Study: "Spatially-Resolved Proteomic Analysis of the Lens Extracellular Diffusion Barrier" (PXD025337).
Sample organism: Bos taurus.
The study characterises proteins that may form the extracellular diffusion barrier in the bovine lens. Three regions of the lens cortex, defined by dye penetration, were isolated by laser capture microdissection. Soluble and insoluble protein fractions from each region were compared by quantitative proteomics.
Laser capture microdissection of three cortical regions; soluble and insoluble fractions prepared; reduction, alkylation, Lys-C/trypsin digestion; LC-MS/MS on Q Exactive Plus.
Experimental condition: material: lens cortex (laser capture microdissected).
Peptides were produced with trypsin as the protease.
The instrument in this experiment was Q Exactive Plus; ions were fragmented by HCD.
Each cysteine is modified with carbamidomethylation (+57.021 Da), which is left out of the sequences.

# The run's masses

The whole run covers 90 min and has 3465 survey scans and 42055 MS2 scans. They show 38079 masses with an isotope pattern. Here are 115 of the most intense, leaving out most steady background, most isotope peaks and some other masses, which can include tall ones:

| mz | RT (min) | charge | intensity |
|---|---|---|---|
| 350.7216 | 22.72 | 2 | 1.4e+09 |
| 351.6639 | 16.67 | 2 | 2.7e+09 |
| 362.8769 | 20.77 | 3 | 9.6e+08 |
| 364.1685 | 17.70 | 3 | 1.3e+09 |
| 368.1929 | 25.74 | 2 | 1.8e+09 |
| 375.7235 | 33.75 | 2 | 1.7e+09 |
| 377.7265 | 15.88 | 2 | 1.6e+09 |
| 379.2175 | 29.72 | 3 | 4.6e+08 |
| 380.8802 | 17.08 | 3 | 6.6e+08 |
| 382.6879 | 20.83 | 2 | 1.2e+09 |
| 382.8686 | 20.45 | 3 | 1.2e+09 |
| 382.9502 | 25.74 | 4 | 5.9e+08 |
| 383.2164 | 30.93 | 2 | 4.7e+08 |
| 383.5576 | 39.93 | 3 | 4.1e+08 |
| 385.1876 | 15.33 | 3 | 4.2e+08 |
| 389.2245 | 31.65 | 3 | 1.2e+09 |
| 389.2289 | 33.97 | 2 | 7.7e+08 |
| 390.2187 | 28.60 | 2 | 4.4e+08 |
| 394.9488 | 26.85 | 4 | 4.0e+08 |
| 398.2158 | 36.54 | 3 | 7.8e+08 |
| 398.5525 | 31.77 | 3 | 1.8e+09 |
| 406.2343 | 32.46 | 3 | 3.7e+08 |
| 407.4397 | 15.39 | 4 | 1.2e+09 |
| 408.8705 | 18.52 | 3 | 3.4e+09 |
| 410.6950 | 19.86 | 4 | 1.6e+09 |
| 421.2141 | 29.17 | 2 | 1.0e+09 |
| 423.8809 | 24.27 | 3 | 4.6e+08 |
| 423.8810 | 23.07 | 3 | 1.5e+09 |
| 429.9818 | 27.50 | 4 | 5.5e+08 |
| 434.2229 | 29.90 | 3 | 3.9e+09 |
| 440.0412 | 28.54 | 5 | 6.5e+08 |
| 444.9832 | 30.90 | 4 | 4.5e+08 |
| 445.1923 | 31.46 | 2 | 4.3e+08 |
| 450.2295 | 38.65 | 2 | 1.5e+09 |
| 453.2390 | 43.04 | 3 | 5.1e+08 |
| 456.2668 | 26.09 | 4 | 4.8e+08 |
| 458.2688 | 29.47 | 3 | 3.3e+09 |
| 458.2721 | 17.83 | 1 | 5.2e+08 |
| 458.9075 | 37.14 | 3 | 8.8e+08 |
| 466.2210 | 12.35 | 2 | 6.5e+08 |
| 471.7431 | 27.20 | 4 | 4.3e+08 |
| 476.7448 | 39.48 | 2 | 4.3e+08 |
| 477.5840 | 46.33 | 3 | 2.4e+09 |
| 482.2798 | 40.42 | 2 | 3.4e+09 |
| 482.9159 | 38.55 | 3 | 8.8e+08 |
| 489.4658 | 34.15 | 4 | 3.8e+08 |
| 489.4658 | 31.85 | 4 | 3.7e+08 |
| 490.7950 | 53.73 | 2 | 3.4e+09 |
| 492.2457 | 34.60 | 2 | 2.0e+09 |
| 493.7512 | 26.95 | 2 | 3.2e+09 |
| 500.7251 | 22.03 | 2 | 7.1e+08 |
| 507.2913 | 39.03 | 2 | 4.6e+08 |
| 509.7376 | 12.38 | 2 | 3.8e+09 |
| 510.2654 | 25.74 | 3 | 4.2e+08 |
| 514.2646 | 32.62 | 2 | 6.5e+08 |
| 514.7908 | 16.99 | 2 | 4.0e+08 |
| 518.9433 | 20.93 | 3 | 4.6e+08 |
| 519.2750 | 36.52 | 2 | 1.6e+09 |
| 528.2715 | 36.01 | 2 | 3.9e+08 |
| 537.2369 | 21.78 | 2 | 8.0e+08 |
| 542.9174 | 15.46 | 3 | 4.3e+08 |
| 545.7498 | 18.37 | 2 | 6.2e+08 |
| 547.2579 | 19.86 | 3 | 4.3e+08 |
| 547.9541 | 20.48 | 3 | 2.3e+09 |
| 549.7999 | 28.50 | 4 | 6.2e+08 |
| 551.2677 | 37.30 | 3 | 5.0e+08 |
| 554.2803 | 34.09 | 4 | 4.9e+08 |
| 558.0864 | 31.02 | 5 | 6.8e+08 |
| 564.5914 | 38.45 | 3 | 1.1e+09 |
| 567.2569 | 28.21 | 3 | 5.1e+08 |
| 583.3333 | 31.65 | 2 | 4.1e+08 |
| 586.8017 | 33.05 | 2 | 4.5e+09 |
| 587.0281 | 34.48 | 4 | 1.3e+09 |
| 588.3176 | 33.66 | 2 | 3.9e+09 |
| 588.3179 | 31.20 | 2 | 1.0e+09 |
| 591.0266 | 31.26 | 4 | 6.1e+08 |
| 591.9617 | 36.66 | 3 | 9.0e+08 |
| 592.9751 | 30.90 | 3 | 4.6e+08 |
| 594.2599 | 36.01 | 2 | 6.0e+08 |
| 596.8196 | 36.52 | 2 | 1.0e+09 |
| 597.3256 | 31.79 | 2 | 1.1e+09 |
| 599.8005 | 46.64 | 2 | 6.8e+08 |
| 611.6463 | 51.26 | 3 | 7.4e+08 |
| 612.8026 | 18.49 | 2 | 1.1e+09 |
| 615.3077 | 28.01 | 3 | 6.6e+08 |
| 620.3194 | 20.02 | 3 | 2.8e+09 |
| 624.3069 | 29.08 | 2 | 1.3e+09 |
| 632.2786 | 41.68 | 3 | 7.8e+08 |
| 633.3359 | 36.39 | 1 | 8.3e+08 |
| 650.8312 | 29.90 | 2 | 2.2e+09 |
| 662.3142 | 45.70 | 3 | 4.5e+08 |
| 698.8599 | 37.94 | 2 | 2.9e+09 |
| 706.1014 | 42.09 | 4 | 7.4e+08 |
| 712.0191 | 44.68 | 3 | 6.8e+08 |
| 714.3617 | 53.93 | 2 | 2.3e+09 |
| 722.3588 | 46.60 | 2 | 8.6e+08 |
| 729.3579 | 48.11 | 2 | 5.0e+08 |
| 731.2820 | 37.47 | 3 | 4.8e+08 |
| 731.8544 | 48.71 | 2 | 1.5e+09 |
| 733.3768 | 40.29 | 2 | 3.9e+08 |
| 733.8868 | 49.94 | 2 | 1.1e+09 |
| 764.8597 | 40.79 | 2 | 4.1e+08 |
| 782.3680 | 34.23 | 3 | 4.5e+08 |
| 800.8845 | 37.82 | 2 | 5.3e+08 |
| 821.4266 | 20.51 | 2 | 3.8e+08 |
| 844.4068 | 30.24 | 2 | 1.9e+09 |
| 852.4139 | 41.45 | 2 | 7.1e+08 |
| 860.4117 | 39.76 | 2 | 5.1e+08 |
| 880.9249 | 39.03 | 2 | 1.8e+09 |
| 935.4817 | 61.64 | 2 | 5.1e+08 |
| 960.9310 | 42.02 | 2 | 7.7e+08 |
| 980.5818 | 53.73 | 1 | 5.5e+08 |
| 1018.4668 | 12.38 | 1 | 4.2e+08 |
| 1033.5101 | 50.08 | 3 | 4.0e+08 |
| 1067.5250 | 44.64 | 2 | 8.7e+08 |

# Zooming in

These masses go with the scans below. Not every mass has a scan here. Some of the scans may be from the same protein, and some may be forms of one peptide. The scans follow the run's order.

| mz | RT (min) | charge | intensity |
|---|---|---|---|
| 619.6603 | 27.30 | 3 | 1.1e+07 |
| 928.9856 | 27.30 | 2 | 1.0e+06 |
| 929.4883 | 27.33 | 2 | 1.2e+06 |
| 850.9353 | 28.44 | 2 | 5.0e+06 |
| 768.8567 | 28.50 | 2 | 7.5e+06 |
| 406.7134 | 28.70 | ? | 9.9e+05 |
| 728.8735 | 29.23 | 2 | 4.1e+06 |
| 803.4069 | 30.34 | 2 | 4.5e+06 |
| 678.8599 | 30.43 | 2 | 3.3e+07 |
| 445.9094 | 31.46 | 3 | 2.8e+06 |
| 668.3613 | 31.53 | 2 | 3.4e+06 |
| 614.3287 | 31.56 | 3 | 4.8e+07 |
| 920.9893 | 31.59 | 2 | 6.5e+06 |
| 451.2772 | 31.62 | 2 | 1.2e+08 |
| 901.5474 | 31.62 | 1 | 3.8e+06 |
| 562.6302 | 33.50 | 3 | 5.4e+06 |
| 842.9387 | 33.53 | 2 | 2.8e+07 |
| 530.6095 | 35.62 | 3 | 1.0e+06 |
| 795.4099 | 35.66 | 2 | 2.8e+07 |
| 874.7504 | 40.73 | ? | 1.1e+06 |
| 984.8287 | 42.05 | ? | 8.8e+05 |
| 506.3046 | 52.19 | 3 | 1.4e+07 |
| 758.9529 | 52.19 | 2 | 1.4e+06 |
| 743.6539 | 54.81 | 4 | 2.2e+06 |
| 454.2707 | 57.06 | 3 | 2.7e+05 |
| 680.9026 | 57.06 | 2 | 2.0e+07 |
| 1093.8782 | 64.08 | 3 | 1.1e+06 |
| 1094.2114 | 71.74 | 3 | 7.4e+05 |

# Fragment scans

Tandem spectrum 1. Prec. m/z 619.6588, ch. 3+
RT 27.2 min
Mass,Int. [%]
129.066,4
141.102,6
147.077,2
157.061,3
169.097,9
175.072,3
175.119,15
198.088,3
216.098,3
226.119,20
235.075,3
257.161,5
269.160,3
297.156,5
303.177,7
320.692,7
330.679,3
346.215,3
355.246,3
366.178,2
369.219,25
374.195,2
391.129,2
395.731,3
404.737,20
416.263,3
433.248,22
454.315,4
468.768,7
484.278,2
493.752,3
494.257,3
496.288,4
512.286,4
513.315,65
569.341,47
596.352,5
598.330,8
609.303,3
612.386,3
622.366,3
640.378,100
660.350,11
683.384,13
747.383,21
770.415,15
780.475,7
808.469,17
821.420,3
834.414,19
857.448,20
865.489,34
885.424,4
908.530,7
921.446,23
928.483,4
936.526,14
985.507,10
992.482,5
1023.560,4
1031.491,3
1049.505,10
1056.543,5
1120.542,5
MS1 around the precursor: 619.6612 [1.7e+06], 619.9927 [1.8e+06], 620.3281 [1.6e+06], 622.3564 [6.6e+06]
Ion assignments: 175.119 = y1, 303.177 = y2, 416.263 = y3, 513.315 = y4, 257.161 = y4 2+, 660.350 = y5, 330.679 = y5 2+, 747.383 = y6, 374.195 = y6 2+, 834.414 = y7, 921.446 = y8, 992.482 = y9, 1049.505 = y10, 1120.542 = y11, 609.303 = y12 2+, 355.246 = b3, 454.315 = b4, 569.341 = b5, 640.378 = b6, 320.692 = b6 2+, 369.219 = b7 2+, 808.469 = b8, 404.737 = b8 2+, 865.489 = b9, 433.248 = b9 2+, 936.526 = b10, 468.768 = b10 2+, 1023.560 = b11, 512.286 = b11 2+, 496.288 = y4-NH3, 596.352 = y5-CH4SO, 683.384 = y6-CH4SO, 770.415 = y7-CH4SO, 857.448 = y8-CH4SO, 928.483 = y9-CH4SO, 985.507 = y10-CH4SO, 1031.491 = y10-H2O, 1056.543 = y11-CH4SO, 622.366 = b6-H2O, 395.731 = b8-H2O 2+, 612.386 = a6, 780.475 = a8, 908.530 = a10, 598.330 = precursor-CH4SO 3+, 129.066 = int AG, 141.102 = int AP-CO, 147.077 = int SS-CO, 157.061 = int SS-H2O, 169.097 = int AP, 175.072 = int SS, 198.088 = int GAS-H2O, 216.098 = int GAS, 226.119 = int PAG, 235.075 = int SM(ox), 297.156 = int APAG
Candidates, best first:
1. RVVVDAPAGASSSM(ox)PLQR	0.99
Source protein: Phakinin (BFSP2, Q28177)

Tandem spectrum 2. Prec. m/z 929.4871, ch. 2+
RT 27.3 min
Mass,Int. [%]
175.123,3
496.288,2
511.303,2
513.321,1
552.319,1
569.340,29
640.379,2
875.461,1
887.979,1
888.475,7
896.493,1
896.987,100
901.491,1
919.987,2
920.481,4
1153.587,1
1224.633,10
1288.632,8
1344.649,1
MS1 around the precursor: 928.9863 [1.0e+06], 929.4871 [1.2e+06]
Ion assignments: 1288.632 = y13, 569.340 = b5, 640.379 = b6, 1344.649 = b14, 496.288 = y4-NH3, 1224.633 = y13-CH4SO, 552.319 = b5-NH3, 896.987 = precursor-CH4SO 2+, 919.987 = precursor-H2O 2+, 920.481 = precursor-NH3 2+
Candidates, best first:
1. RVVVDAPAGASSSM(ox)PLQR at M+1	0.55
Source protein: Phakinin (BFSP2, Q28177), if the peptide is right

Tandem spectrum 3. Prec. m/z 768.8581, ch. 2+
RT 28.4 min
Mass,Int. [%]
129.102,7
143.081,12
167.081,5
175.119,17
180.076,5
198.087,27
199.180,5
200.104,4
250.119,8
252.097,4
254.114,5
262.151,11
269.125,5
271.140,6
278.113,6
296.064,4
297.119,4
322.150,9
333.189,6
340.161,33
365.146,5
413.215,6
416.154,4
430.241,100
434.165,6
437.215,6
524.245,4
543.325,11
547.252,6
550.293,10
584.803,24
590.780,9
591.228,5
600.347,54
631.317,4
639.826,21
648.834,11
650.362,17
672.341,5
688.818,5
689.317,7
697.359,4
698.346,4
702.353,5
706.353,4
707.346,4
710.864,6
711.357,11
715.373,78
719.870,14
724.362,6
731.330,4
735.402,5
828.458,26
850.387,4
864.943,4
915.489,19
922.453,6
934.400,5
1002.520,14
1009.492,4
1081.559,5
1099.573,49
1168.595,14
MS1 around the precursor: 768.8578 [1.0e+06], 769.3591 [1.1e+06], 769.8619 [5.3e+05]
Ion assignments: 175.119 = y1, 262.151 = y2, 333.189 = y3, 430.241 = y4, 543.325 = y5, 600.347 = y6, 715.373 = y7, 828.458 = y8, 915.489 = y9, 1002.520 = y10, 1099.573 = y11, 550.293 = y11 2+, 143.081 = b2, 271.140 = b3, 413.215 = y4-NH3, 697.359 = y7-H2O, 698.346 = y7-NH3, 1081.559 = y11-H2O, 1168.595 = y12-H3PO4, 584.803 = y12-H3PO4 2+, 648.834 = y13-H3PO4 2+, 688.818 = y13-H2O 2+, 254.114 = b3-NH3, 340.161 = b4-H3PO4, 437.215 = b5-H3PO4, 524.245 = b6-H3PO4, 724.362 = b8-H3PO4, 1009.492 = b11-H3PO4, 719.870 = precursor-H3PO4 2+, 200.104 = int AQ, 296.064 = int QS(ph), 689.317 = y13-H2O 2+ iso1
Candidates, best first:
1. AAQS(ph)PSSLDGLPASR	0.99
Source protein: Phakinin (BFSP2, Q28177)

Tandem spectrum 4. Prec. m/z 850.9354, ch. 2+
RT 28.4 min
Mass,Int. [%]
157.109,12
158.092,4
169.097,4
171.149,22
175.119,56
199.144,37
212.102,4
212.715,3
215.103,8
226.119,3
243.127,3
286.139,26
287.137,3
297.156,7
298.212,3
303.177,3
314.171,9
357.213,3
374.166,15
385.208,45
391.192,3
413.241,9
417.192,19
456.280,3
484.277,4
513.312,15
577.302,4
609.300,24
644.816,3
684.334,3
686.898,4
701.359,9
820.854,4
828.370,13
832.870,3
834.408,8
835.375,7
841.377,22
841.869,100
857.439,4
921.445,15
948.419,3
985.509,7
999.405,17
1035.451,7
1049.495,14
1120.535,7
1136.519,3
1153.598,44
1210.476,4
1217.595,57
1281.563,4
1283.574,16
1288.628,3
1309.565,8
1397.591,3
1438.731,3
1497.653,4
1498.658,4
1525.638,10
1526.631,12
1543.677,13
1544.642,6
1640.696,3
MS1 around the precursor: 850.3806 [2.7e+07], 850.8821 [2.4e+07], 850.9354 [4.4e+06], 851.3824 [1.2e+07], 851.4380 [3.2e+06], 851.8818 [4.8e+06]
Against scan 1, this peptide measures about 156.10 Da lighter. The peaks in common include that scan's y1, y2, y4, y7, y8, y10, y11 and y12 2+. Shifted by that mass: scan 1's b3 to 199.144 (b2 here), b4 to 298.212 (b3 here), b5 to 413.241 (b4 here), b6 to 484.277 (b5 here).
Ion assignments: 175.119 = y1, 303.177 = y2, 513.312 = y4, 834.408 = y7, 921.445 = y8, 1049.495 = y10, 1120.535 = y11, 1217.595 = y12, 609.300 = y12 2+, 1288.628 = y13, 644.816 = y13 2+, 199.144 = b2, 298.212 = b3, 413.241 = b4, 484.277 = b5, 157.109 = y1-H2O, 158.092 = y1-NH3, 985.509 = y10-CH4SO, 1153.598 = y12-CH4SO, 577.302 = y12-CH4SO 2+, 1438.731 = y15-CH4SO, 171.149 = a2, 456.280 = a5, 226.119 = int PAG, 286.139 = int VDA, 287.137 = int AGAS, 297.156 = int APAG, 314.171 = int VVD, 385.208 = int VVDA
Candidates, best first:
1. VVVDAPAGASSSM(ox)PLQR	0.99
Source protein: Phakinin (BFSP2, Q28177)
Looks chimeric with: RMEFTSSCPNVSER (2+), giving 391.192 = y3, 417.192 = b3, 701.359 = y6, 948.419 = y8, 999.405 = b8, 1035.451 = y9, 1283.574 = y11, 1309.565 = b11, 1525.638 = b13

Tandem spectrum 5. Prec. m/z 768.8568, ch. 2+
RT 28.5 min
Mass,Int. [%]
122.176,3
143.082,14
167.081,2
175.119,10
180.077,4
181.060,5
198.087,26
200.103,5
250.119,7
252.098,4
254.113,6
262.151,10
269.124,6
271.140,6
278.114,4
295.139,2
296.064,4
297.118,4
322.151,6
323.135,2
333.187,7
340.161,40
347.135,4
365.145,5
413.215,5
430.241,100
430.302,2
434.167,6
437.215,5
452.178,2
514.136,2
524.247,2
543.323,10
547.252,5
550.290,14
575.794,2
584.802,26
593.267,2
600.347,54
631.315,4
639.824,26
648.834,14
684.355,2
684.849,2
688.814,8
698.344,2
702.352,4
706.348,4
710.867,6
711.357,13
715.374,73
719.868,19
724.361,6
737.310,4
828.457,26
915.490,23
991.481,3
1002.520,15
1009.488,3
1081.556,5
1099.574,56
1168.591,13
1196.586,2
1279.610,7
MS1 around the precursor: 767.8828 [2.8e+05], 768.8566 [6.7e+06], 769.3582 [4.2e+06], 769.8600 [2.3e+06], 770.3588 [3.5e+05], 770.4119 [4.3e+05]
Same precursor as scan 3 and at about the same time. Recurring here: that scan's y5, y6, y7, y8, y9, y10, y11 and y11 2+.
Ion assignments: 175.119 = y1, 262.151 = y2, 333.187 = y3, 430.241 = y4, 543.323 = y5, 600.347 = y6, 715.374 = y7, 828.457 = y8, 915.490 = y9, 1002.520 = y10, 1099.574 = y11, 550.290 = y11 2+, 143.082 = b2, 271.140 = b3, 413.215 = y4-NH3, 698.344 = y7-NH3, 1081.556 = y11-H2O, 1168.591 = y12-H3PO4, 584.802 = y12-H3PO4 2+, 648.834 = y13-H3PO4 2+, 688.814 = y13-H2O 2+, 684.355 = y14-H3PO4 2+, 254.113 = b3-NH3, 340.161 = b4-H3PO4, 437.215 = b5-H3PO4, 524.247 = b6-H3PO4, 724.361 = b8-H3PO4, 1009.488 = b11-H3PO4, 719.868 = precursor-H3PO4 2+, 200.103 = int AQ, 296.064 = int QS(ph)
Candidates, best first:
1. AAQS(ph)PSSLDGLPASR	0.99
Source protein: Phakinin (BFSP2, Q28177)

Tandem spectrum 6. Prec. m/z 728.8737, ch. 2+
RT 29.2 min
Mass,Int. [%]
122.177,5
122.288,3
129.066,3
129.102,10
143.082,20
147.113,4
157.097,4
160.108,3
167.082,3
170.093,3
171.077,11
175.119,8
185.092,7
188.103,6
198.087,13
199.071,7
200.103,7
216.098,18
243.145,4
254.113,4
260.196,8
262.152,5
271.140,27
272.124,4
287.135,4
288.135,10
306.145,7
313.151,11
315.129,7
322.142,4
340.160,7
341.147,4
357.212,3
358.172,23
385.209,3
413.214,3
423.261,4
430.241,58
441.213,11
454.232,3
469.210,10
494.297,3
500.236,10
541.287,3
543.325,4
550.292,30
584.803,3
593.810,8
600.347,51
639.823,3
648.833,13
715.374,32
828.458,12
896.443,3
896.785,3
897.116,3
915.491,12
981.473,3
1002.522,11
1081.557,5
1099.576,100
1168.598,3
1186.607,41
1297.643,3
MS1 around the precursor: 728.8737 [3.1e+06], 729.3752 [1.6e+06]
Compared with scan 5, the neutral mass is about 79.97 Da lighter. Recurring here: that scan's y5, y6, y7, y8, y9, y10, y11 and y11 2+.
Ion assignments: 175.119 = y1, 262.152 = y2, 430.241 = y4, 543.325 = y5, 600.347 = y6, 715.374 = y7, 828.458 = y8, 915.491 = y9, 1002.522 = y10, 1099.576 = y11, 550.292 = y11 2+, 1186.607 = y12, 593.810 = y12 2+, 143.082 = b2, 271.140 = b3, 358.172 = b4, 413.214 = y4-NH3, 1081.557 = y11-H2O, 541.287 = y11-H2O 2+, 1168.598 = y12-H2O, 584.803 = y12-H2O 2+, 1297.643 = y13-NH3, 648.833 = y13-H2O 2+, 254.113 = b3-NH3, 340.160 = b4-H2O, 341.147 = b4-NH3, 243.145 = a3, 157.097 = int SP-CO, 167.082 = int SP-H2O, 185.092 = int SP, 188.103 = int QS-CO, 198.087 = int QS-H2O, 200.103 = int AQ, 216.098 = int QS, 272.124 = int SPS, 287.135 = int AQS, 313.151 = int QSP, 385.209 = int PSSL, 500.236 = int PSSLD
Candidates, best first:
1. AAQSPSSLDGLPASR	0.99
Source protein: Phakinin (BFSP2, Q28177)

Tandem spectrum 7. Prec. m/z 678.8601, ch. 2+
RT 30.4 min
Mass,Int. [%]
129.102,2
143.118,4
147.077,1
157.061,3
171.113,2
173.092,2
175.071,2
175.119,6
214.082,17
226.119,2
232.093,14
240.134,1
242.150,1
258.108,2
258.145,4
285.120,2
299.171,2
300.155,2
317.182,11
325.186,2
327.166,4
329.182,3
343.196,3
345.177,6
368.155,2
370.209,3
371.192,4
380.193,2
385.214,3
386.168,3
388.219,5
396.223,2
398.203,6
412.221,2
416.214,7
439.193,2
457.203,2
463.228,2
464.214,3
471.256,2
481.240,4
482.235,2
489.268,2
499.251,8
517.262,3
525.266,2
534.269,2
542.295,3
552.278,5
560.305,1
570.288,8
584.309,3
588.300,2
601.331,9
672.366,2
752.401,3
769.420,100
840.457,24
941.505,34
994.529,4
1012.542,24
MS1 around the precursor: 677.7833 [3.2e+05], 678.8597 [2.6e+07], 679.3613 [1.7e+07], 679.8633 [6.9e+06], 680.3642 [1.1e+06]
Ion assignments: 175.119 = y1, 601.331 = y5, 672.366 = y6, 769.420 = y7, 385.214 = y7 2+, 840.457 = y8, 941.505 = y9, 471.256 = y9 2+, 1012.542 = y10, 175.071 = b2, 232.093 = b3, 345.177 = b4, 416.214 = b5, 517.262 = b6, 588.300 = b7, 584.309 = y5-NH3, 412.221 = y8-NH3 2+, 994.529 = y10-H2O, 157.061 = b2-H2O, 214.082 = b3-H2O, 327.166 = b4-H2O, 398.203 = b5-H2O, 499.251 = b6-H2O, 570.288 = b7-H2O, 147.077 = a2, 317.182 = a4, 388.219 = a5, 489.268 = a6, 560.305 = a7, 143.118 = int GL-CO, 171.113 = int GL, 173.092 = int AT, 240.134 = int APA, 242.150 = int GLA, 258.145 = int SGL, 329.182 = int SGLA, 343.196 = int GLAT
Candidates, best first:
1. SSGLATAPAPSLER	0.99
Source protein: Phakinin (BFSP2, Q28177)

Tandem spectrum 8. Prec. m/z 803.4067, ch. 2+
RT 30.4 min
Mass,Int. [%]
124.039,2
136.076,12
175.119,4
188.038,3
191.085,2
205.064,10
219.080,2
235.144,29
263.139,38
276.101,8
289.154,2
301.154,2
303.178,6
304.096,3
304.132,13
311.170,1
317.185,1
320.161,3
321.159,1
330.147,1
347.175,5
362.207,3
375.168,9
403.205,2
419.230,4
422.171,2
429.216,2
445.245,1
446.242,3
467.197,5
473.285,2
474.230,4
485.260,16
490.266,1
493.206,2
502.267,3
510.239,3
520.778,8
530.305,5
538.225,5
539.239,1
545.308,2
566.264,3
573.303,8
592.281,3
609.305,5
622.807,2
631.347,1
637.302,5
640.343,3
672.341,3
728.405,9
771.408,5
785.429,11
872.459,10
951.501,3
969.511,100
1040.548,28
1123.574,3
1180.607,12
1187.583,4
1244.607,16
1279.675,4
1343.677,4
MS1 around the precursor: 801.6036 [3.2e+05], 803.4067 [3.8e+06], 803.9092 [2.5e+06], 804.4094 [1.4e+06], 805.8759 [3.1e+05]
Ion assignments: 175.119 = y1, 303.178 = y3, 473.285 = y5, 530.305 = y6, 631.347 = y7, 728.405 = y8, 785.429 = y9, 872.459 = y10, 969.511 = y11, 485.260 = y11 2+, 1040.548 = y12, 520.778 = y12 2+, 1187.583 = y13, 1244.607 = y14, 622.807 = y14 2+, 1343.677 = y15, 672.341 = y15 2+, 263.139 = b2, 362.207 = b3, 419.230 = b4, 566.264 = b5, 637.302 = b6, 951.501 = y11-H2O, 1180.607 = y14-CH4SO, 1279.675 = y15-CH4SO, 640.343 = y15-CH4SO 2+, 502.267 = b5-CH4SO, 573.303 = b6-CH4SO, 235.144 = a2, 609.305 = a6, 771.408 = precursor-CH4SO 2+, 191.085 = int M(ox)A-CO, 205.064 = int GM(ox), 219.080 = int M(ox)A, 276.101 = int GM(ox)A, 304.132 = int VGM(ox), 320.161 = int YVG, 375.168 = int VGM(ox)A, 467.197 = int YVGM(ox), 136.076 = Imm-Y
Candidates, best first:
1. VYVGM(ox)APSGPTGGLGAR	0.99
Source protein: Phakinin (BFSP2, Q28177)

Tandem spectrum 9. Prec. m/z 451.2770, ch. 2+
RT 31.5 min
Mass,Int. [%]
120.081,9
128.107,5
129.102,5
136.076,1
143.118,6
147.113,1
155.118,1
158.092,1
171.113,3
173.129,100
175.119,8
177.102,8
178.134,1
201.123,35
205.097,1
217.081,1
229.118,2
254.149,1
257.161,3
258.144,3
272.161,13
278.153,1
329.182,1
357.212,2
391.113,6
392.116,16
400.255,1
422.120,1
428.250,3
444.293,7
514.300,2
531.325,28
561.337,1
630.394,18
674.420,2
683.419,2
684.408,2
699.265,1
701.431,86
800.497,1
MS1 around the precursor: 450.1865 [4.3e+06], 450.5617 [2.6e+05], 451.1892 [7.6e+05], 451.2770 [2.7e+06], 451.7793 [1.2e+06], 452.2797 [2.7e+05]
Ion assignments: 175.119 = y1, 444.293 = y4, 531.325 = y5, 630.394 = y6, 701.431 = y7, 800.497 = y8, 201.123 = b2, 272.161 = b3, 158.092 = y1-NH3, 257.161 = y2-NH3, 514.300 = y5-NH3, 683.419 = y7-H2O, 684.408 = y7-NH3, 254.149 = b3-H2O, 173.129 = a2, 143.118 = int VA-CO, 171.113 = int VA, 258.144 = int AVS, 357.212 = int VAVS
Candidates, best first:
1. TVAVSGLVR	0.99
Source protein: Phakinin (BFSP2, Q28177)

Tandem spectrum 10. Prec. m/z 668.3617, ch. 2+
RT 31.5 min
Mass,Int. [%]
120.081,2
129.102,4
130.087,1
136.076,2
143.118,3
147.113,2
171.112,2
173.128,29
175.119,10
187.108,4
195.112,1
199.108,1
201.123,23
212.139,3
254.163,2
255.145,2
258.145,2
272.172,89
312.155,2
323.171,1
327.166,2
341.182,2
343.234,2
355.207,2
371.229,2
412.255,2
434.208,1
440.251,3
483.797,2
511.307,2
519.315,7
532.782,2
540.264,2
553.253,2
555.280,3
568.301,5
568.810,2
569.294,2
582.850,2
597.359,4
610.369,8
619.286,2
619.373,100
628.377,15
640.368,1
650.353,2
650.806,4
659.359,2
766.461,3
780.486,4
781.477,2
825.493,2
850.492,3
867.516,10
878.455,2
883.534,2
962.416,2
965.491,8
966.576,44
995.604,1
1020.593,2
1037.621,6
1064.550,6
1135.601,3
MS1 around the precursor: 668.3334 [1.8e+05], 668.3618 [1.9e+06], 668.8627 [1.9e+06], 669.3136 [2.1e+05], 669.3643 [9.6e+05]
Relative to scan 9, the neutral mass is about 434.17 Da heavier. Recurring here: scan 9's b2 and y1. Moved by the same mass: scan 9's y4 to 878.455 (y7 here), y5 to 965.491 (y8 here), y7 to 1135.601 (y10 here).
Ion assignments: 175.119 = y1, 272.172 = y2, 878.455 = y7, 965.491 = y8, 1135.601 = y10, 568.301 = y10 2+, 201.123 = b2, 371.229 = b4, 883.534 = b9, 1064.550 = b10, 532.782 = b10 2+, 254.163 = y2-H2O, 255.145 = y2-NH3, 355.207 = y3-H3PO4, 511.307 = y4-H3PO4, 610.369 = y5-H3PO4, 780.486 = y7-H3PO4, 867.516 = y8-H3PO4, 1037.621 = y10-H3PO4, 519.315 = y10-H3PO4 2+, 440.251 = b5-H2O, 966.576 = b10-H3PO4, 483.797 = b10-H3PO4 2+, 173.128 = a2, 343.234 = a4, 619.373 = precursor-H3PO4 2+, 659.359 = precursor-H2O 2+, 143.118 = int VA-CO, 171.112 = int VA, 187.108 = int VS, 258.145 = int AVS
Candidates, best first:
1. TVAVSGLVRT(ph)PR	0.99
Source protein: Phakinin (BFSP2, Q28177)

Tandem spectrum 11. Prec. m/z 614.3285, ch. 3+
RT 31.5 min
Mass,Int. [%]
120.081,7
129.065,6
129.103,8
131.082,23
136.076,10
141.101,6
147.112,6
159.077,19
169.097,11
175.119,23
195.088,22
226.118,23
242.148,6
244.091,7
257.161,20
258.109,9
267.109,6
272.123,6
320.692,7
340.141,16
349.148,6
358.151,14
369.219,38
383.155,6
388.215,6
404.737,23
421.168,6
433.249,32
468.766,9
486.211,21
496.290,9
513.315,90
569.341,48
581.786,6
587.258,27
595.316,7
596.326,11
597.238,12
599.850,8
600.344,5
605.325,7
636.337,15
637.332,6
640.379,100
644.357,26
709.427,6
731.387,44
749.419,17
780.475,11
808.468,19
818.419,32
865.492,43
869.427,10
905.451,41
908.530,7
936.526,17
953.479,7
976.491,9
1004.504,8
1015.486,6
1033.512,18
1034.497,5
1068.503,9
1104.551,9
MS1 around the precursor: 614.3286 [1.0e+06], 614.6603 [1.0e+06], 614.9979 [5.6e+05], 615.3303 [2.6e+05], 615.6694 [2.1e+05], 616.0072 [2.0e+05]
Compared with scan 1, the neutral mass is about 15.99 Da lighter. Recurring here: that scan's b8 2+, b9, b9 2+, b10, b10 2+, y1, y4 and y4 2+. Shifted by that mass: that scan's y5 to 644.357, y6 to 731.387, y7 to 818.419, y8 to 905.451, y9 to 976.491.
Ion assignments: 175.119 = y1, 513.315 = y4, 257.161 = y4 2+, 644.357 = y5, 731.387 = y6, 818.419 = y7, 905.451 = y8, 976.491 = y9, 1033.512 = y10, 1104.551 = y11, 569.341 = b5, 640.379 = b6, 320.692 = b6 2+, 369.219 = b7 2+, 808.468 = b8, 404.737 = b8 2+, 865.492 = b9, 433.249 = b9 2+, 936.526 = b10, 468.766 = b10 2+, 496.290 = y4-NH3, 120.081 = b2-NH3 2+, 780.475 = a8, 908.530 = a10, 129.065 = int AG, 131.082 = int AS-CO, 141.101 = int AP-CO, 159.077 = int AS, 169.097 = int AP, 226.118 = int PAG, 242.148 = int LQ
Candidates, best first:
1. RVVVDAPAGASSSMPLQR	0.99
Source protein: Phakinin (BFSP2, Q28177)

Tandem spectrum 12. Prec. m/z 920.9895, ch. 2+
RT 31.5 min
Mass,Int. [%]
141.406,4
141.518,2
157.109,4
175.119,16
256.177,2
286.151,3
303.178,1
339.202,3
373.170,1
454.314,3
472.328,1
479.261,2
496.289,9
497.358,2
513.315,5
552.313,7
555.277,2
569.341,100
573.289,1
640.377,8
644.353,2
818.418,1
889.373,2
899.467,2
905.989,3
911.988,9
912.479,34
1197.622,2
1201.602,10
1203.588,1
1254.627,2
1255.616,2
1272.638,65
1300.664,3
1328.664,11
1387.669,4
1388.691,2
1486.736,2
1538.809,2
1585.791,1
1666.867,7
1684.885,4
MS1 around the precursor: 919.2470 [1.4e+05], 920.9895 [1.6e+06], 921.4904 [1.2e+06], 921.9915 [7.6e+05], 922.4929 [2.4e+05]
Same neutral mass as scan 11, in a different charge state and at about the same time. Shared peaks include that scan's b5, b6, y1, y4, y5 and y7.
Ion assignments: 175.119 = y1, 303.178 = y2, 513.315 = y4, 644.353 = y5, 818.418 = y7, 1201.602 = y12, 1272.638 = y13, 1387.669 = y14, 1486.736 = y15, 1585.791 = y16, 1684.885 = y17, 256.177 = b2, 454.314 = b4, 569.341 = b5, 640.377 = b6, 1197.622 = b13, 1328.664 = b14, 1538.809 = b16, 1666.867 = b17, 157.109 = y1-H2O, 286.151 = y2-NH3, 496.289 = y4-NH3, 1254.627 = y13-H2O, 1255.616 = y13-NH3, 552.313 = b5-NH3, 1300.664 = a14, 911.988 = precursor-H2O 2+, 912.479 = precursor-NH3 2+, 339.202 = int PLQ
Candidates, best first:
1. RVVVDAPAGASSSMPLQR	0.99
Source protein: Phakinin (BFSP2, Q28177)

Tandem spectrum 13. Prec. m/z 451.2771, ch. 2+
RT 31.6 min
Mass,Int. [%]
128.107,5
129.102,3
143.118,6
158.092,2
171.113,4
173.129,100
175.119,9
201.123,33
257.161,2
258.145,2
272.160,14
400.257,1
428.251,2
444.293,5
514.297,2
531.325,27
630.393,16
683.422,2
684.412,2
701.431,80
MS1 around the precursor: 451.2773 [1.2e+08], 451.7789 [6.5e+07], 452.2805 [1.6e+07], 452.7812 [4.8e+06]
The same precursor as scan 9 and at about the same time. The peaks in common include that scan's b2, b3, y1, y4, y5, y6 and y7.
Ion assignments: 175.119 = y1, 444.293 = y4, 531.325 = y5, 630.393 = y6, 701.431 = y7, 201.123 = b2, 272.160 = b3, 158.092 = y1-NH3, 257.161 = y2-NH3, 514.297 = y5-NH3, 683.422 = y7-H2O, 173.129 = a2, 143.118 = int VA-CO, 171.113 = int VA, 258.145 = int AVS
Candidates, best first:
1. TVAVSGLVR	0.99
Source protein: Phakinin (BFSP2, Q28177)

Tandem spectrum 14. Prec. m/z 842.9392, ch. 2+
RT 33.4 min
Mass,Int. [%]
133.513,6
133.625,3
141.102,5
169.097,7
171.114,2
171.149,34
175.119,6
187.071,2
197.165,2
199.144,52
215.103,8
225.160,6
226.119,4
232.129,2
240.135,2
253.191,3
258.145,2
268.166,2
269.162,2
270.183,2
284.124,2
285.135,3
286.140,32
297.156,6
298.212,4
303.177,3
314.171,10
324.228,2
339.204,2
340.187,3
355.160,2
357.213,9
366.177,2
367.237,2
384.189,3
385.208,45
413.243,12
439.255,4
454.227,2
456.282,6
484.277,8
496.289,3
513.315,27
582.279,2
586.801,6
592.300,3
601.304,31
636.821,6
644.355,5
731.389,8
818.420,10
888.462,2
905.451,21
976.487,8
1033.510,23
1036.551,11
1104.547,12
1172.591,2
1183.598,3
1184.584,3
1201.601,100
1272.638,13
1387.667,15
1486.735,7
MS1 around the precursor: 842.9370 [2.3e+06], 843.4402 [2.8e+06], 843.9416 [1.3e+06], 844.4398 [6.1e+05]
Relative to scan 4, this peptide measures about 15.99 Da lighter. The peaks in common include that scan's b2, b3, b4, b5, y1, y2 and y4. Shifted by that mass: scan 4's y7 to 818.420, y8 to 905.451, y10 to 1033.510, y11 to 1104.547, y12 to 1201.601.
Ion assignments: 175.119 = y1, 303.177 = y2, 513.315 = y4, 644.355 = y5, 731.389 = y6, 818.420 = y7, 905.451 = y8, 976.487 = y9, 1033.510 = y10, 1104.547 = y11, 1201.601 = y12, 601.304 = y12 2+, 1272.638 = y13, 636.821 = y13 2+, 1387.667 = y14, 1486.735 = y15, 199.144 = b2, 298.212 = b3, 413.243 = b4, 484.277 = b5, 496.289 = y4-NH3, 1183.598 = y12-H2O, 1184.584 = y12-NH3, 592.300 = y12-H2O 2+, 171.149 = a2, 456.282 = a5, 141.102 = int AP-CO, 169.097 = int AP, 187.071 = int DA, 215.103 = int VD, 226.119 = int PAG, 240.135 = int APA, 284.124 = int DAP, 286.140 = int VDA, 297.156 = int APAG, 314.171 = int VVD, 339.204 = int PLQ, 355.160 = int DAPA, 384.189 = int PAGAS, 385.208 = int VVDA
Candidates, best first:
1. VVVDAPAGASSSMPLQR	0.99
Source protein: Phakinin (BFSP2, Q28177)

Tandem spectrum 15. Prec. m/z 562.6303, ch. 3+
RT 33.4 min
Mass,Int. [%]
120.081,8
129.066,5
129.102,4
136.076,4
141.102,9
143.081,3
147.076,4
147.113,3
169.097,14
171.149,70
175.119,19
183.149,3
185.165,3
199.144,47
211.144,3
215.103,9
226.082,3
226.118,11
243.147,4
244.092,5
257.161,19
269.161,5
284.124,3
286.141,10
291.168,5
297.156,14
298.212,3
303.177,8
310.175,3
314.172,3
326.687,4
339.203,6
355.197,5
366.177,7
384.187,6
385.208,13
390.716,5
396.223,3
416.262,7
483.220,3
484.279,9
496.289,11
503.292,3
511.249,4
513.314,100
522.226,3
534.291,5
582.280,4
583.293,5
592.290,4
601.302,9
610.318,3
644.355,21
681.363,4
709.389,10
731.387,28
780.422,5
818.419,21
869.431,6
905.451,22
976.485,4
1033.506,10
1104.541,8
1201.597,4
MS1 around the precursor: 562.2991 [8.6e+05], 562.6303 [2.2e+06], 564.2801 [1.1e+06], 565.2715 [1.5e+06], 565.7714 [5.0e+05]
Ion assignments: 175.119 = y1, 303.177 = y2, 416.262 = y3, 513.314 = y4, 257.161 = y4 2+, 644.355 = y5, 731.387 = y6, 818.419 = y7, 905.451 = y8, 976.485 = y9, 1033.506 = y10, 1104.541 = y11, 1201.597 = y12, 601.302 = y12 2+, 199.144 = b2, 298.212 = b3, 484.279 = b5, 709.389 = b8, 780.422 = b9, 496.289 = y4-NH3, 314.172 = y5-NH3 2+, 171.149 = a2, 129.066 = int AG, 141.102 = int AP-CO, 169.097 = int AP, 183.149 = int PL-CO, 211.144 = int PL, 215.103 = int VD, 226.118 = int PAG, 284.124 = int DAP, 286.141 = int VDA, 297.156 = int APAG, 339.203 = int PLQ, 384.187 = int PAGAS, 385.208 = int VVDA
Candidates, best first:
1. VVVDAPAGASSSMPLQR at M+1	0.99
Source protein: Phakinin (BFSP2, Q28177)

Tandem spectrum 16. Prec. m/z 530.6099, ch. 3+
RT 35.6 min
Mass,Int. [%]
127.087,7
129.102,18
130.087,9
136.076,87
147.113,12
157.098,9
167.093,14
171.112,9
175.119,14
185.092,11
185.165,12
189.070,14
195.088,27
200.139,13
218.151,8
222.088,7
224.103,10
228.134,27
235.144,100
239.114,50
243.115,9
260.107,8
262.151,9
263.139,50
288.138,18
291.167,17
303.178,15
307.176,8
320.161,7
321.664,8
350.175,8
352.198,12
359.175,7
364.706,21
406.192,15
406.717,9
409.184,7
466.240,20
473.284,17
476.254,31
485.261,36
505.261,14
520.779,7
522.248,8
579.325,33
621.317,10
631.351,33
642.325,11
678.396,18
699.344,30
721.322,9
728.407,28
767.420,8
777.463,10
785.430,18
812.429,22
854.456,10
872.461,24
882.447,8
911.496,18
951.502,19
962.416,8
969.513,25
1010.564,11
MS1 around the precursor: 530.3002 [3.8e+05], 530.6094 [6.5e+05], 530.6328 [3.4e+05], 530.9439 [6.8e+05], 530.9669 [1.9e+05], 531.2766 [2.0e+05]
Compared with scan 8, this peptide measures about 15.99 Da lighter. Recurring here: that scan's y5, y7, y8, y9, y10, y11, y11 2+ and y12 2+.
Ion assignments: 175.119 = y1, 303.178 = y3, 473.284 = y5, 631.351 = y7, 728.407 = y8, 364.706 = y8 2+, 785.430 = y9, 872.461 = y10, 969.513 = y11, 485.261 = y11 2+, 520.779 = y12 2+, 263.139 = b2, 307.176 = y7-H2O 2+, 767.420 = y9-H2O, 854.456 = y10-H2O, 951.502 = y11-H2O, 476.254 = y11-H2O 2+, 235.144 = a2, 129.102 = int VG-CO, 157.098 = int VG, 171.112 = int GL, 185.092 = int PS, 189.070 = int GM, 228.134 = int GGL, 260.107 = int GMA, 288.138 = int VGM, 320.161 = int YVG, 359.175 = int VGMA, 136.076 = Imm-Y
Candidates, best first:
1. VYVGMAPSGPTGGLGAR	0.99
Source protein: Phakinin (BFSP2, Q28177)

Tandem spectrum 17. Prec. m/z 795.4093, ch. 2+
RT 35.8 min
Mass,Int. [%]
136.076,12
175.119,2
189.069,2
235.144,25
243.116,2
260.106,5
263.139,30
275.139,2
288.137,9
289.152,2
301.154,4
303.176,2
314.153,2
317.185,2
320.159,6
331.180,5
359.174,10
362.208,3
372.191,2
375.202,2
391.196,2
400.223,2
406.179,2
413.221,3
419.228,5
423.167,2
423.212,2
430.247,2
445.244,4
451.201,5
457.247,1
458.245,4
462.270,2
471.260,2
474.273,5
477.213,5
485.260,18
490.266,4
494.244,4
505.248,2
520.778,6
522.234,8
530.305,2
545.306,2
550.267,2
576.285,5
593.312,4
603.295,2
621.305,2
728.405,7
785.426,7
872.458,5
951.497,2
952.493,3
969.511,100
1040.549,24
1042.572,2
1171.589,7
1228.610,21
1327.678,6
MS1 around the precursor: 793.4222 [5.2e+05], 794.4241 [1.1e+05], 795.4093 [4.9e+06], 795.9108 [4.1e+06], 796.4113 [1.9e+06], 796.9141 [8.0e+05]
The same neutral mass as scan 16, in a different charge state and at about the same time. Recurring here: that scan's y1, y3, y8, y9, y10, y11, y11 2+ and y12 2+.
Ion assignments: 175.119 = y1, 303.176 = y3, 530.305 = y6, 728.405 = y8, 785.426 = y9, 872.458 = y10, 969.511 = y11, 485.260 = y11 2+, 1040.549 = y12, 520.778 = y12 2+, 1171.589 = y13, 1228.610 = y14, 1327.678 = y15, 263.139 = b2, 362.208 = b3, 419.228 = b4, 550.267 = b5, 621.305 = b6, 951.497 = y11-H2O, 952.493 = y11-NH3, 603.295 = b6-H2O, 235.144 = a2, 593.312 = a6, 189.069 = int GM, 260.106 = int GMA, 288.137 = int VGM, 320.159 = int YVG, 359.174 = int VGMA, 451.201 = int YVGM, 136.076 = Imm-Y
Candidates, best first:
1. VYVGMAPSGPTGGLGAR	0.99
Source protein: Phakinin (BFSP2, Q28177)

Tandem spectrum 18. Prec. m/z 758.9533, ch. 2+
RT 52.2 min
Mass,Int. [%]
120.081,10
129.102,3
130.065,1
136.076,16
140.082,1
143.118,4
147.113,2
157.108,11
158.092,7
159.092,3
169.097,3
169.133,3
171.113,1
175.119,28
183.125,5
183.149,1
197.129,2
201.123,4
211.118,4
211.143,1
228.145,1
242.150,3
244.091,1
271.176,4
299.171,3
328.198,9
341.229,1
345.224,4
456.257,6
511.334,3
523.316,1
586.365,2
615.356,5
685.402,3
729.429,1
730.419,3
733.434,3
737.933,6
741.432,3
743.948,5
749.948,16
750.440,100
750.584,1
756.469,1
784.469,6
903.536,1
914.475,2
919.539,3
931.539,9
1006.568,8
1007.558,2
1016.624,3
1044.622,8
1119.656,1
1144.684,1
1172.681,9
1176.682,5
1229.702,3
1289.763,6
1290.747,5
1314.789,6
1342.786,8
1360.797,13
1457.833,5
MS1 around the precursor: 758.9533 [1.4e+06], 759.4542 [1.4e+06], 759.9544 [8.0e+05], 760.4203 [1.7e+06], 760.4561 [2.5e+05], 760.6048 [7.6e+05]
Ion assignments: 175.119 = y1, 345.224 = y3, 586.365 = y5, 733.434 = y6, 919.539 = y8, 1006.568 = y9, 1119.656 = y10, 1176.682 = y11, 1289.763 = y12, 1360.797 = y13, 228.145 = b2, 341.229 = b3, 511.334 = b5, 685.402 = b7, 784.469 = b8, 931.539 = b9, 1044.622 = b10, 1172.681 = b11, 1229.702 = b12, 615.356 = b12 2+, 1342.786 = b13, 157.108 = y1-H2O, 158.092 = y1-NH3, 271.176 = y2-NH3, 328.198 = y3-NH3, 456.257 = y4-NH3, 211.118 = b2-NH3, 756.469 = a8, 1016.624 = a10, 1144.684 = a11, 1314.789 = a13, 749.948 = precursor-H2O 2+, 750.440 = precursor-NH3 2+, 143.118 = int LG-CO, 171.113 = int LG, 201.123 = int IS, 242.150 = int LQ, 299.171 = int LQG, 120.081 = Imm-F
Candidates, best first:
1. RALGISSVFLQGLR	0.99
Source protein: Phakinin (BFSP2, Q28177)

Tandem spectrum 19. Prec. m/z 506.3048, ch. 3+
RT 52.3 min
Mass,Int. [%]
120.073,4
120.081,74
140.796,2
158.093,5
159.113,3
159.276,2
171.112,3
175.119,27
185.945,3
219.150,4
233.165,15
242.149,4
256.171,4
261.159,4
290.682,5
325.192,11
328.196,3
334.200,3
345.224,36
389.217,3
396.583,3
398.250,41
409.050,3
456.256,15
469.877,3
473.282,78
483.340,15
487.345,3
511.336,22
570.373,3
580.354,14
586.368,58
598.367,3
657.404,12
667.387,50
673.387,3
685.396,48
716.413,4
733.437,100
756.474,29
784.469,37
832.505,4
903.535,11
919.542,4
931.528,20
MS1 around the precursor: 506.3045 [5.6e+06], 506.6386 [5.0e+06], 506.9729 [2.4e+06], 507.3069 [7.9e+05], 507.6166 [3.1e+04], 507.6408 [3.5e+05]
The same neutral mass as scan 18, at another charge and at about the same time. Shared peaks include that scan's b7, b8, b9, y1, y3, y5, y6 and y8.
Ion assignments: 175.119 = y1, 345.224 = y3, 473.282 = y4, 586.368 = y5, 733.437 = y6, 832.505 = y7, 919.542 = y8, 398.250 = b4, 511.336 = b5, 256.171 = b5 2+, 598.367 = b6, 685.396 = b7, 784.469 = b8, 931.528 = b9, 158.093 = y1-NH3, 328.196 = y3-NH3, 456.256 = y4-NH3, 716.413 = y6-NH3, 580.354 = b6-H2O, 290.682 = b6-H2O 2+, 667.387 = b7-H2O, 334.200 = b7-H2O 2+, 483.340 = a5, 570.373 = a6, 657.404 = a7, 756.474 = a8, 903.535 = a9, 171.112 = int LG, 233.165 = int FL-CO, 242.149 = int LQ, 261.159 = int FL, 389.217 = int FLQ, 120.081 = Imm-F
Candidates, best first:
1. RALGISSVFLQGLR	0.99
Source protein: Phakinin (BFSP2, Q28177)

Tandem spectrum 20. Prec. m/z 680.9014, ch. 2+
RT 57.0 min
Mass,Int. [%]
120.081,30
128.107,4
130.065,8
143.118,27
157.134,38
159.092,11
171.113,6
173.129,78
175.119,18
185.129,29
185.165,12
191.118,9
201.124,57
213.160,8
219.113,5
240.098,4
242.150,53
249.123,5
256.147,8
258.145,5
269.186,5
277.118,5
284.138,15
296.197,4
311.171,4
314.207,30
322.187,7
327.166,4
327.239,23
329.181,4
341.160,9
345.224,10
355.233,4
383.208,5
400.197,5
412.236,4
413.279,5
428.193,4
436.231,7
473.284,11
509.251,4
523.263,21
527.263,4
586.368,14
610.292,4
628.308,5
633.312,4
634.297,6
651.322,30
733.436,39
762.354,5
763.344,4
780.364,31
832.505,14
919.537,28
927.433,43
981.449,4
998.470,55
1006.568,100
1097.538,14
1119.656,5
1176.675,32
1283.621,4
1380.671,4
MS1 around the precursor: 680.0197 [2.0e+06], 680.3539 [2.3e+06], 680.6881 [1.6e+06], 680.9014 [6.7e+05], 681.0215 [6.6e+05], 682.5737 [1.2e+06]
Relative to scan 18, this peptide measures about 156.10 Da lighter. Shared peaks include scan 18's y1, y3, y5, y6, y8, y9, y10 and y11. Shifted by that mass: scan 18's b3 to 185.129 (b2 here), b5 to 355.233 (b4 here).
Ion assignments: 175.119 = y1, 345.224 = y3, 473.284 = y4, 586.368 = y5, 733.436 = y6, 832.505 = y7, 919.537 = y8, 1006.568 = y9, 1119.656 = y10, 1176.675 = y11, 185.129 = b2, 242.150 = b3, 355.233 = b4, 157.134 = a2, 327.239 = a4, 143.118 = int LG-CO, 171.113 = int LG, 258.145 = int GIS, 120.081 = Imm-F
Candidates, best first:
1. ALGISSVFLQGLR	0.99
Source protein: Phakinin (BFSP2, Q28177)
Looks chimeric with: SIIVTSGPWVAFEQSNFR (3+), giving 201.124 = b2, 314.207 = b3, 322.187 = y2, 413.279 = b4, 436.231 = y3, 523.263 = y4, 651.322 = y5, 780.364 = y6, 927.433 = y7, 998.470 = y8, 1097.538 = y9, 1283.621 = y10, 1380.671 = y11

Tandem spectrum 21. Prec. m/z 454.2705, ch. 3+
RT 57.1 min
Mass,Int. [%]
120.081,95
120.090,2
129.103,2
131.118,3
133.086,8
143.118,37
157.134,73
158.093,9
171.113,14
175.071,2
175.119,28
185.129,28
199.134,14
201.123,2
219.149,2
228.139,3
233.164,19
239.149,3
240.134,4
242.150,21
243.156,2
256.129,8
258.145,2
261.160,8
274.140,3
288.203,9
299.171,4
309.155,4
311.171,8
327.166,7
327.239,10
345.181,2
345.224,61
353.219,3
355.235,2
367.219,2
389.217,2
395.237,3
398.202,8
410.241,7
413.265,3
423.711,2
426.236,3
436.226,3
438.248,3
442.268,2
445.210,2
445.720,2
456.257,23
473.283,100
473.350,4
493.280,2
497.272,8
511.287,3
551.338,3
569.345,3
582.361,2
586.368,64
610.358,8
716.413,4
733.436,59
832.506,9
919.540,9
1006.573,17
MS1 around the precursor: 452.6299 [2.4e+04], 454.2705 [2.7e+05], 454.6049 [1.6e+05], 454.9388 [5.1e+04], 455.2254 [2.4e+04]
The same neutral mass as scan 20, in a different charge state and at about the same time. Shared peaks include that scan's y1, y3, y4, y5, y6, y7, y8 and y9.
Ion assignments: 175.119 = y1, 288.203 = y2, 345.224 = y3, 473.283 = y4, 586.368 = y5, 733.436 = y6, 367.219 = y6 2+, 832.506 = y7, 919.540 = y8, 1006.573 = y9, 185.129 = b2, 242.150 = b3, 355.235 = b4, 442.268 = b5, 158.093 = y1-NH3, 456.257 = y4-NH3, 569.345 = y5-NH3, 716.413 = y6-NH3, 511.287 = b6-H2O, 610.358 = b7-H2O, 157.134 = a2, 327.239 = a4, 143.118 = int LG-CO, 171.113 = int LG, 175.071 = int SS, 201.123 = int IS, 233.164 = int FL-CO, 240.134 = int GIS-H2O, 256.129 = int SSV-H2O, 258.145 = int GIS, 261.160 = int FL, 274.140 = int SSV, 299.171 = int LQG, 389.217 = int FLQ, 120.081 = Imm-F
Candidates, best first:
1. ALGISSVFLQGLR	0.99
Source protein: Phakinin (BFSP2, Q28177)

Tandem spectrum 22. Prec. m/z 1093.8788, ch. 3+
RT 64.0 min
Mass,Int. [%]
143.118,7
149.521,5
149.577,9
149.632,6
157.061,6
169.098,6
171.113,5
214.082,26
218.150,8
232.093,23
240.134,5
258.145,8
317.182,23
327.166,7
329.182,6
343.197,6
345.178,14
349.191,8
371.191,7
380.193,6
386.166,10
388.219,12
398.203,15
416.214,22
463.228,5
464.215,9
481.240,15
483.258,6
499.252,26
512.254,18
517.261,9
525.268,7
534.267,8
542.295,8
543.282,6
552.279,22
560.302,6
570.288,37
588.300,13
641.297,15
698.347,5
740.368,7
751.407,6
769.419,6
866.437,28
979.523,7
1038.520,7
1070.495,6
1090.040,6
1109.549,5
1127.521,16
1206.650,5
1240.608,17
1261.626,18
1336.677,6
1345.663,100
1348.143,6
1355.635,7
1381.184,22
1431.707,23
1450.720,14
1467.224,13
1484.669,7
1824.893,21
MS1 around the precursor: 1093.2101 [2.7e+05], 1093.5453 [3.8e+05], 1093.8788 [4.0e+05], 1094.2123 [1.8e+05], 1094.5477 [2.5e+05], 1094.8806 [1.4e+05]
Ion assignments: 218.150 = y2, 349.191 = y3, 512.254 = y4, 641.297 = y5, 740.368 = y6, 1070.495 = y9, 1127.521 = y10, 1240.608 = y11, 1355.635 = y12, 1484.669 = y13, 1824.893 = y17, 1261.626 = y23 2+, 1345.663 = y25 2+, 1381.184 = y26 2+, 1431.707 = y27 2+, 1467.224 = y28 2+, 232.093 = b3, 345.178 = b4, 416.214 = b5, 517.261 = b6, 588.300 = b7, 157.061 = b2-H2O, 214.082 = b3-H2O, 327.166 = b4-H2O, 398.203 = b5-H2O, 499.252 = b6-H2O, 570.288 = b7-H2O, 317.182 = a4, 388.219 = a5, 560.302 = a7, 143.118 = int GL-CO, 169.098 = int AP, 171.113 = int GL, 240.134 = int APA, 258.145 = int SGL, 329.182 = int SGLA, 343.197 = int GLAT, 698.347 = int PSLERD
Candidates, best first:
1. SSGLATAPAPSLERDLGAVEDLGGCLVEYMAK at M+2	0.99
Source protein: Phakinin (BFSP2, Q28177)

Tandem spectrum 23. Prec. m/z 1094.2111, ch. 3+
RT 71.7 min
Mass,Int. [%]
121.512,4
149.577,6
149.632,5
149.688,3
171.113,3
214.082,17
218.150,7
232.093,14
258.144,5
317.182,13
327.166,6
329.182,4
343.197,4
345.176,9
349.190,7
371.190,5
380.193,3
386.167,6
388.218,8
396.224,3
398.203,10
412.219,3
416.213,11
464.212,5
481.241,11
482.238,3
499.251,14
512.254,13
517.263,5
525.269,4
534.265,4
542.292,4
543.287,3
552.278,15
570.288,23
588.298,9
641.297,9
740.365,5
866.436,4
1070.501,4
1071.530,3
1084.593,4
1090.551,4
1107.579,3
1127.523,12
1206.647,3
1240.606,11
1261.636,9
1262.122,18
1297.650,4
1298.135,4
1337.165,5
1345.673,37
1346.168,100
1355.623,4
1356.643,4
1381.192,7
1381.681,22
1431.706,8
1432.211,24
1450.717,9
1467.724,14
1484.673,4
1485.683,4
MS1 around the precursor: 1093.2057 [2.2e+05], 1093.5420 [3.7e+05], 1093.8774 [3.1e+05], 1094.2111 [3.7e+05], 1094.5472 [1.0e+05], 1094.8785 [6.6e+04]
Ion assignments: 218.150 = y2, 349.190 = y3, 512.254 = y4, 641.297 = y5, 740.365 = y6, 1070.501 = y9, 1127.523 = y10, 1240.606 = y11, 1355.623 = y12, 1484.673 = y13, 1345.673 = y25 2+, 1381.192 = y26 2+, 1431.706 = y27 2+, 232.093 = b3, 345.176 = b4, 416.213 = b5, 517.263 = b6, 588.298 = b7, 214.082 = b3-H2O, 327.166 = b4-H2O, 398.203 = b5-H2O, 499.251 = b6-H2O, 570.288 = b7-H2O, 317.182 = a4, 388.218 = a5, 171.113 = int GL, 258.144 = int SGL, 329.182 = int SGLA, 343.197 = int GLAT, 1346.168 = y25 2+ iso1, 1432.211 = y27 2+ iso1, 1485.683 = y13 iso1
Candidates, best first:
1. SSGLATAPAPSLERDLGAVEDLGGCLVEYMAK at M+3	0.99
Source protein: Phakinin (BFSP2, Q28177)

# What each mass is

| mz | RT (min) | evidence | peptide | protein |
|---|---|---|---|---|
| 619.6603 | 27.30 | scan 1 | RVVVDAPAGASSSM(ox)PLQR | BFSP2 |
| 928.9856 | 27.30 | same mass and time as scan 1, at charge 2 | RVVVDAPAGASSSM(ox)PLQR | BFSP2 |
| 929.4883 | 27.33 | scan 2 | RVVVDAPAGASSSM(ox)PLQR at M+1 (uncertain) | BFSP2, if the peptide is right |
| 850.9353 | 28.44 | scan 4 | VVVDAPAGASSSM(ox)PLQR | BFSP2 |
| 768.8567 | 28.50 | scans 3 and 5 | AAQS(ph)PSSLDGLPASR | BFSP2 |
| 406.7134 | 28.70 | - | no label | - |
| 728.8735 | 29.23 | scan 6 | AAQSPSSLDGLPASR | BFSP2 |
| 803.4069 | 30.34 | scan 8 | VYVGM(ox)APSGPTGGLGAR | BFSP2 |
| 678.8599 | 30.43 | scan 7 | SSGLATAPAPSLER | BFSP2 |
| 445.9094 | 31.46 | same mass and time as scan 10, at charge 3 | TVAVSGLVRT(ph)PR | BFSP2 |
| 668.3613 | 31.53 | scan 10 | TVAVSGLVRT(ph)PR | BFSP2 |
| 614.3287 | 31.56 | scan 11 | RVVVDAPAGASSSMPLQR | BFSP2 |
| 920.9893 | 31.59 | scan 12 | RVVVDAPAGASSSMPLQR | BFSP2 |
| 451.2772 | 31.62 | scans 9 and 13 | TVAVSGLVR | BFSP2 |
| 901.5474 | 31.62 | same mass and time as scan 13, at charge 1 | TVAVSGLVR | BFSP2 |
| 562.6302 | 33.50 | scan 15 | VVVDAPAGASSSMPLQR at M+1 | BFSP2 |
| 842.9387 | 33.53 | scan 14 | VVVDAPAGASSSMPLQR | BFSP2 |
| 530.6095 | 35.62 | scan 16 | VYVGMAPSGPTGGLGAR | BFSP2 |
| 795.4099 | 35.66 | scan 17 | VYVGMAPSGPTGGLGAR | BFSP2 |
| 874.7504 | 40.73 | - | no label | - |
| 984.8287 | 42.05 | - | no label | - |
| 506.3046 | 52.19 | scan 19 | RALGISSVFLQGLR | BFSP2 |
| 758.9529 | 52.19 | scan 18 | RALGISSVFLQGLR | BFSP2 |
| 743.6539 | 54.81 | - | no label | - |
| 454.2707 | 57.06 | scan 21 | ALGISSVFLQGLR | BFSP2 |
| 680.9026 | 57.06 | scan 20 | ALGISSVFLQGLR | BFSP2 |
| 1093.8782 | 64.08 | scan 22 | SSGLATAPAPSLERDLGAVEDLGGCLVEYMAK at M+2 | BFSP2 |
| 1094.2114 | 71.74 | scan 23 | SSGLATAPAPSLERDLGAVEDLGGCLVEYMAK at M+3 | BFSP2 |

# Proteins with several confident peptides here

- Scans 1, 3, 4, 5, 6, 7, 8, 9, 10, 11, 12, 13, 14, 15, 16, 17, 18, 19, 20, 21, 22 and 23: 10 peptides of Phakinin (BFSP2, Q28177). These scans cover residues 5-22, 29-72 and 76-121 of its 415 residues. Scan 2 may belong here too.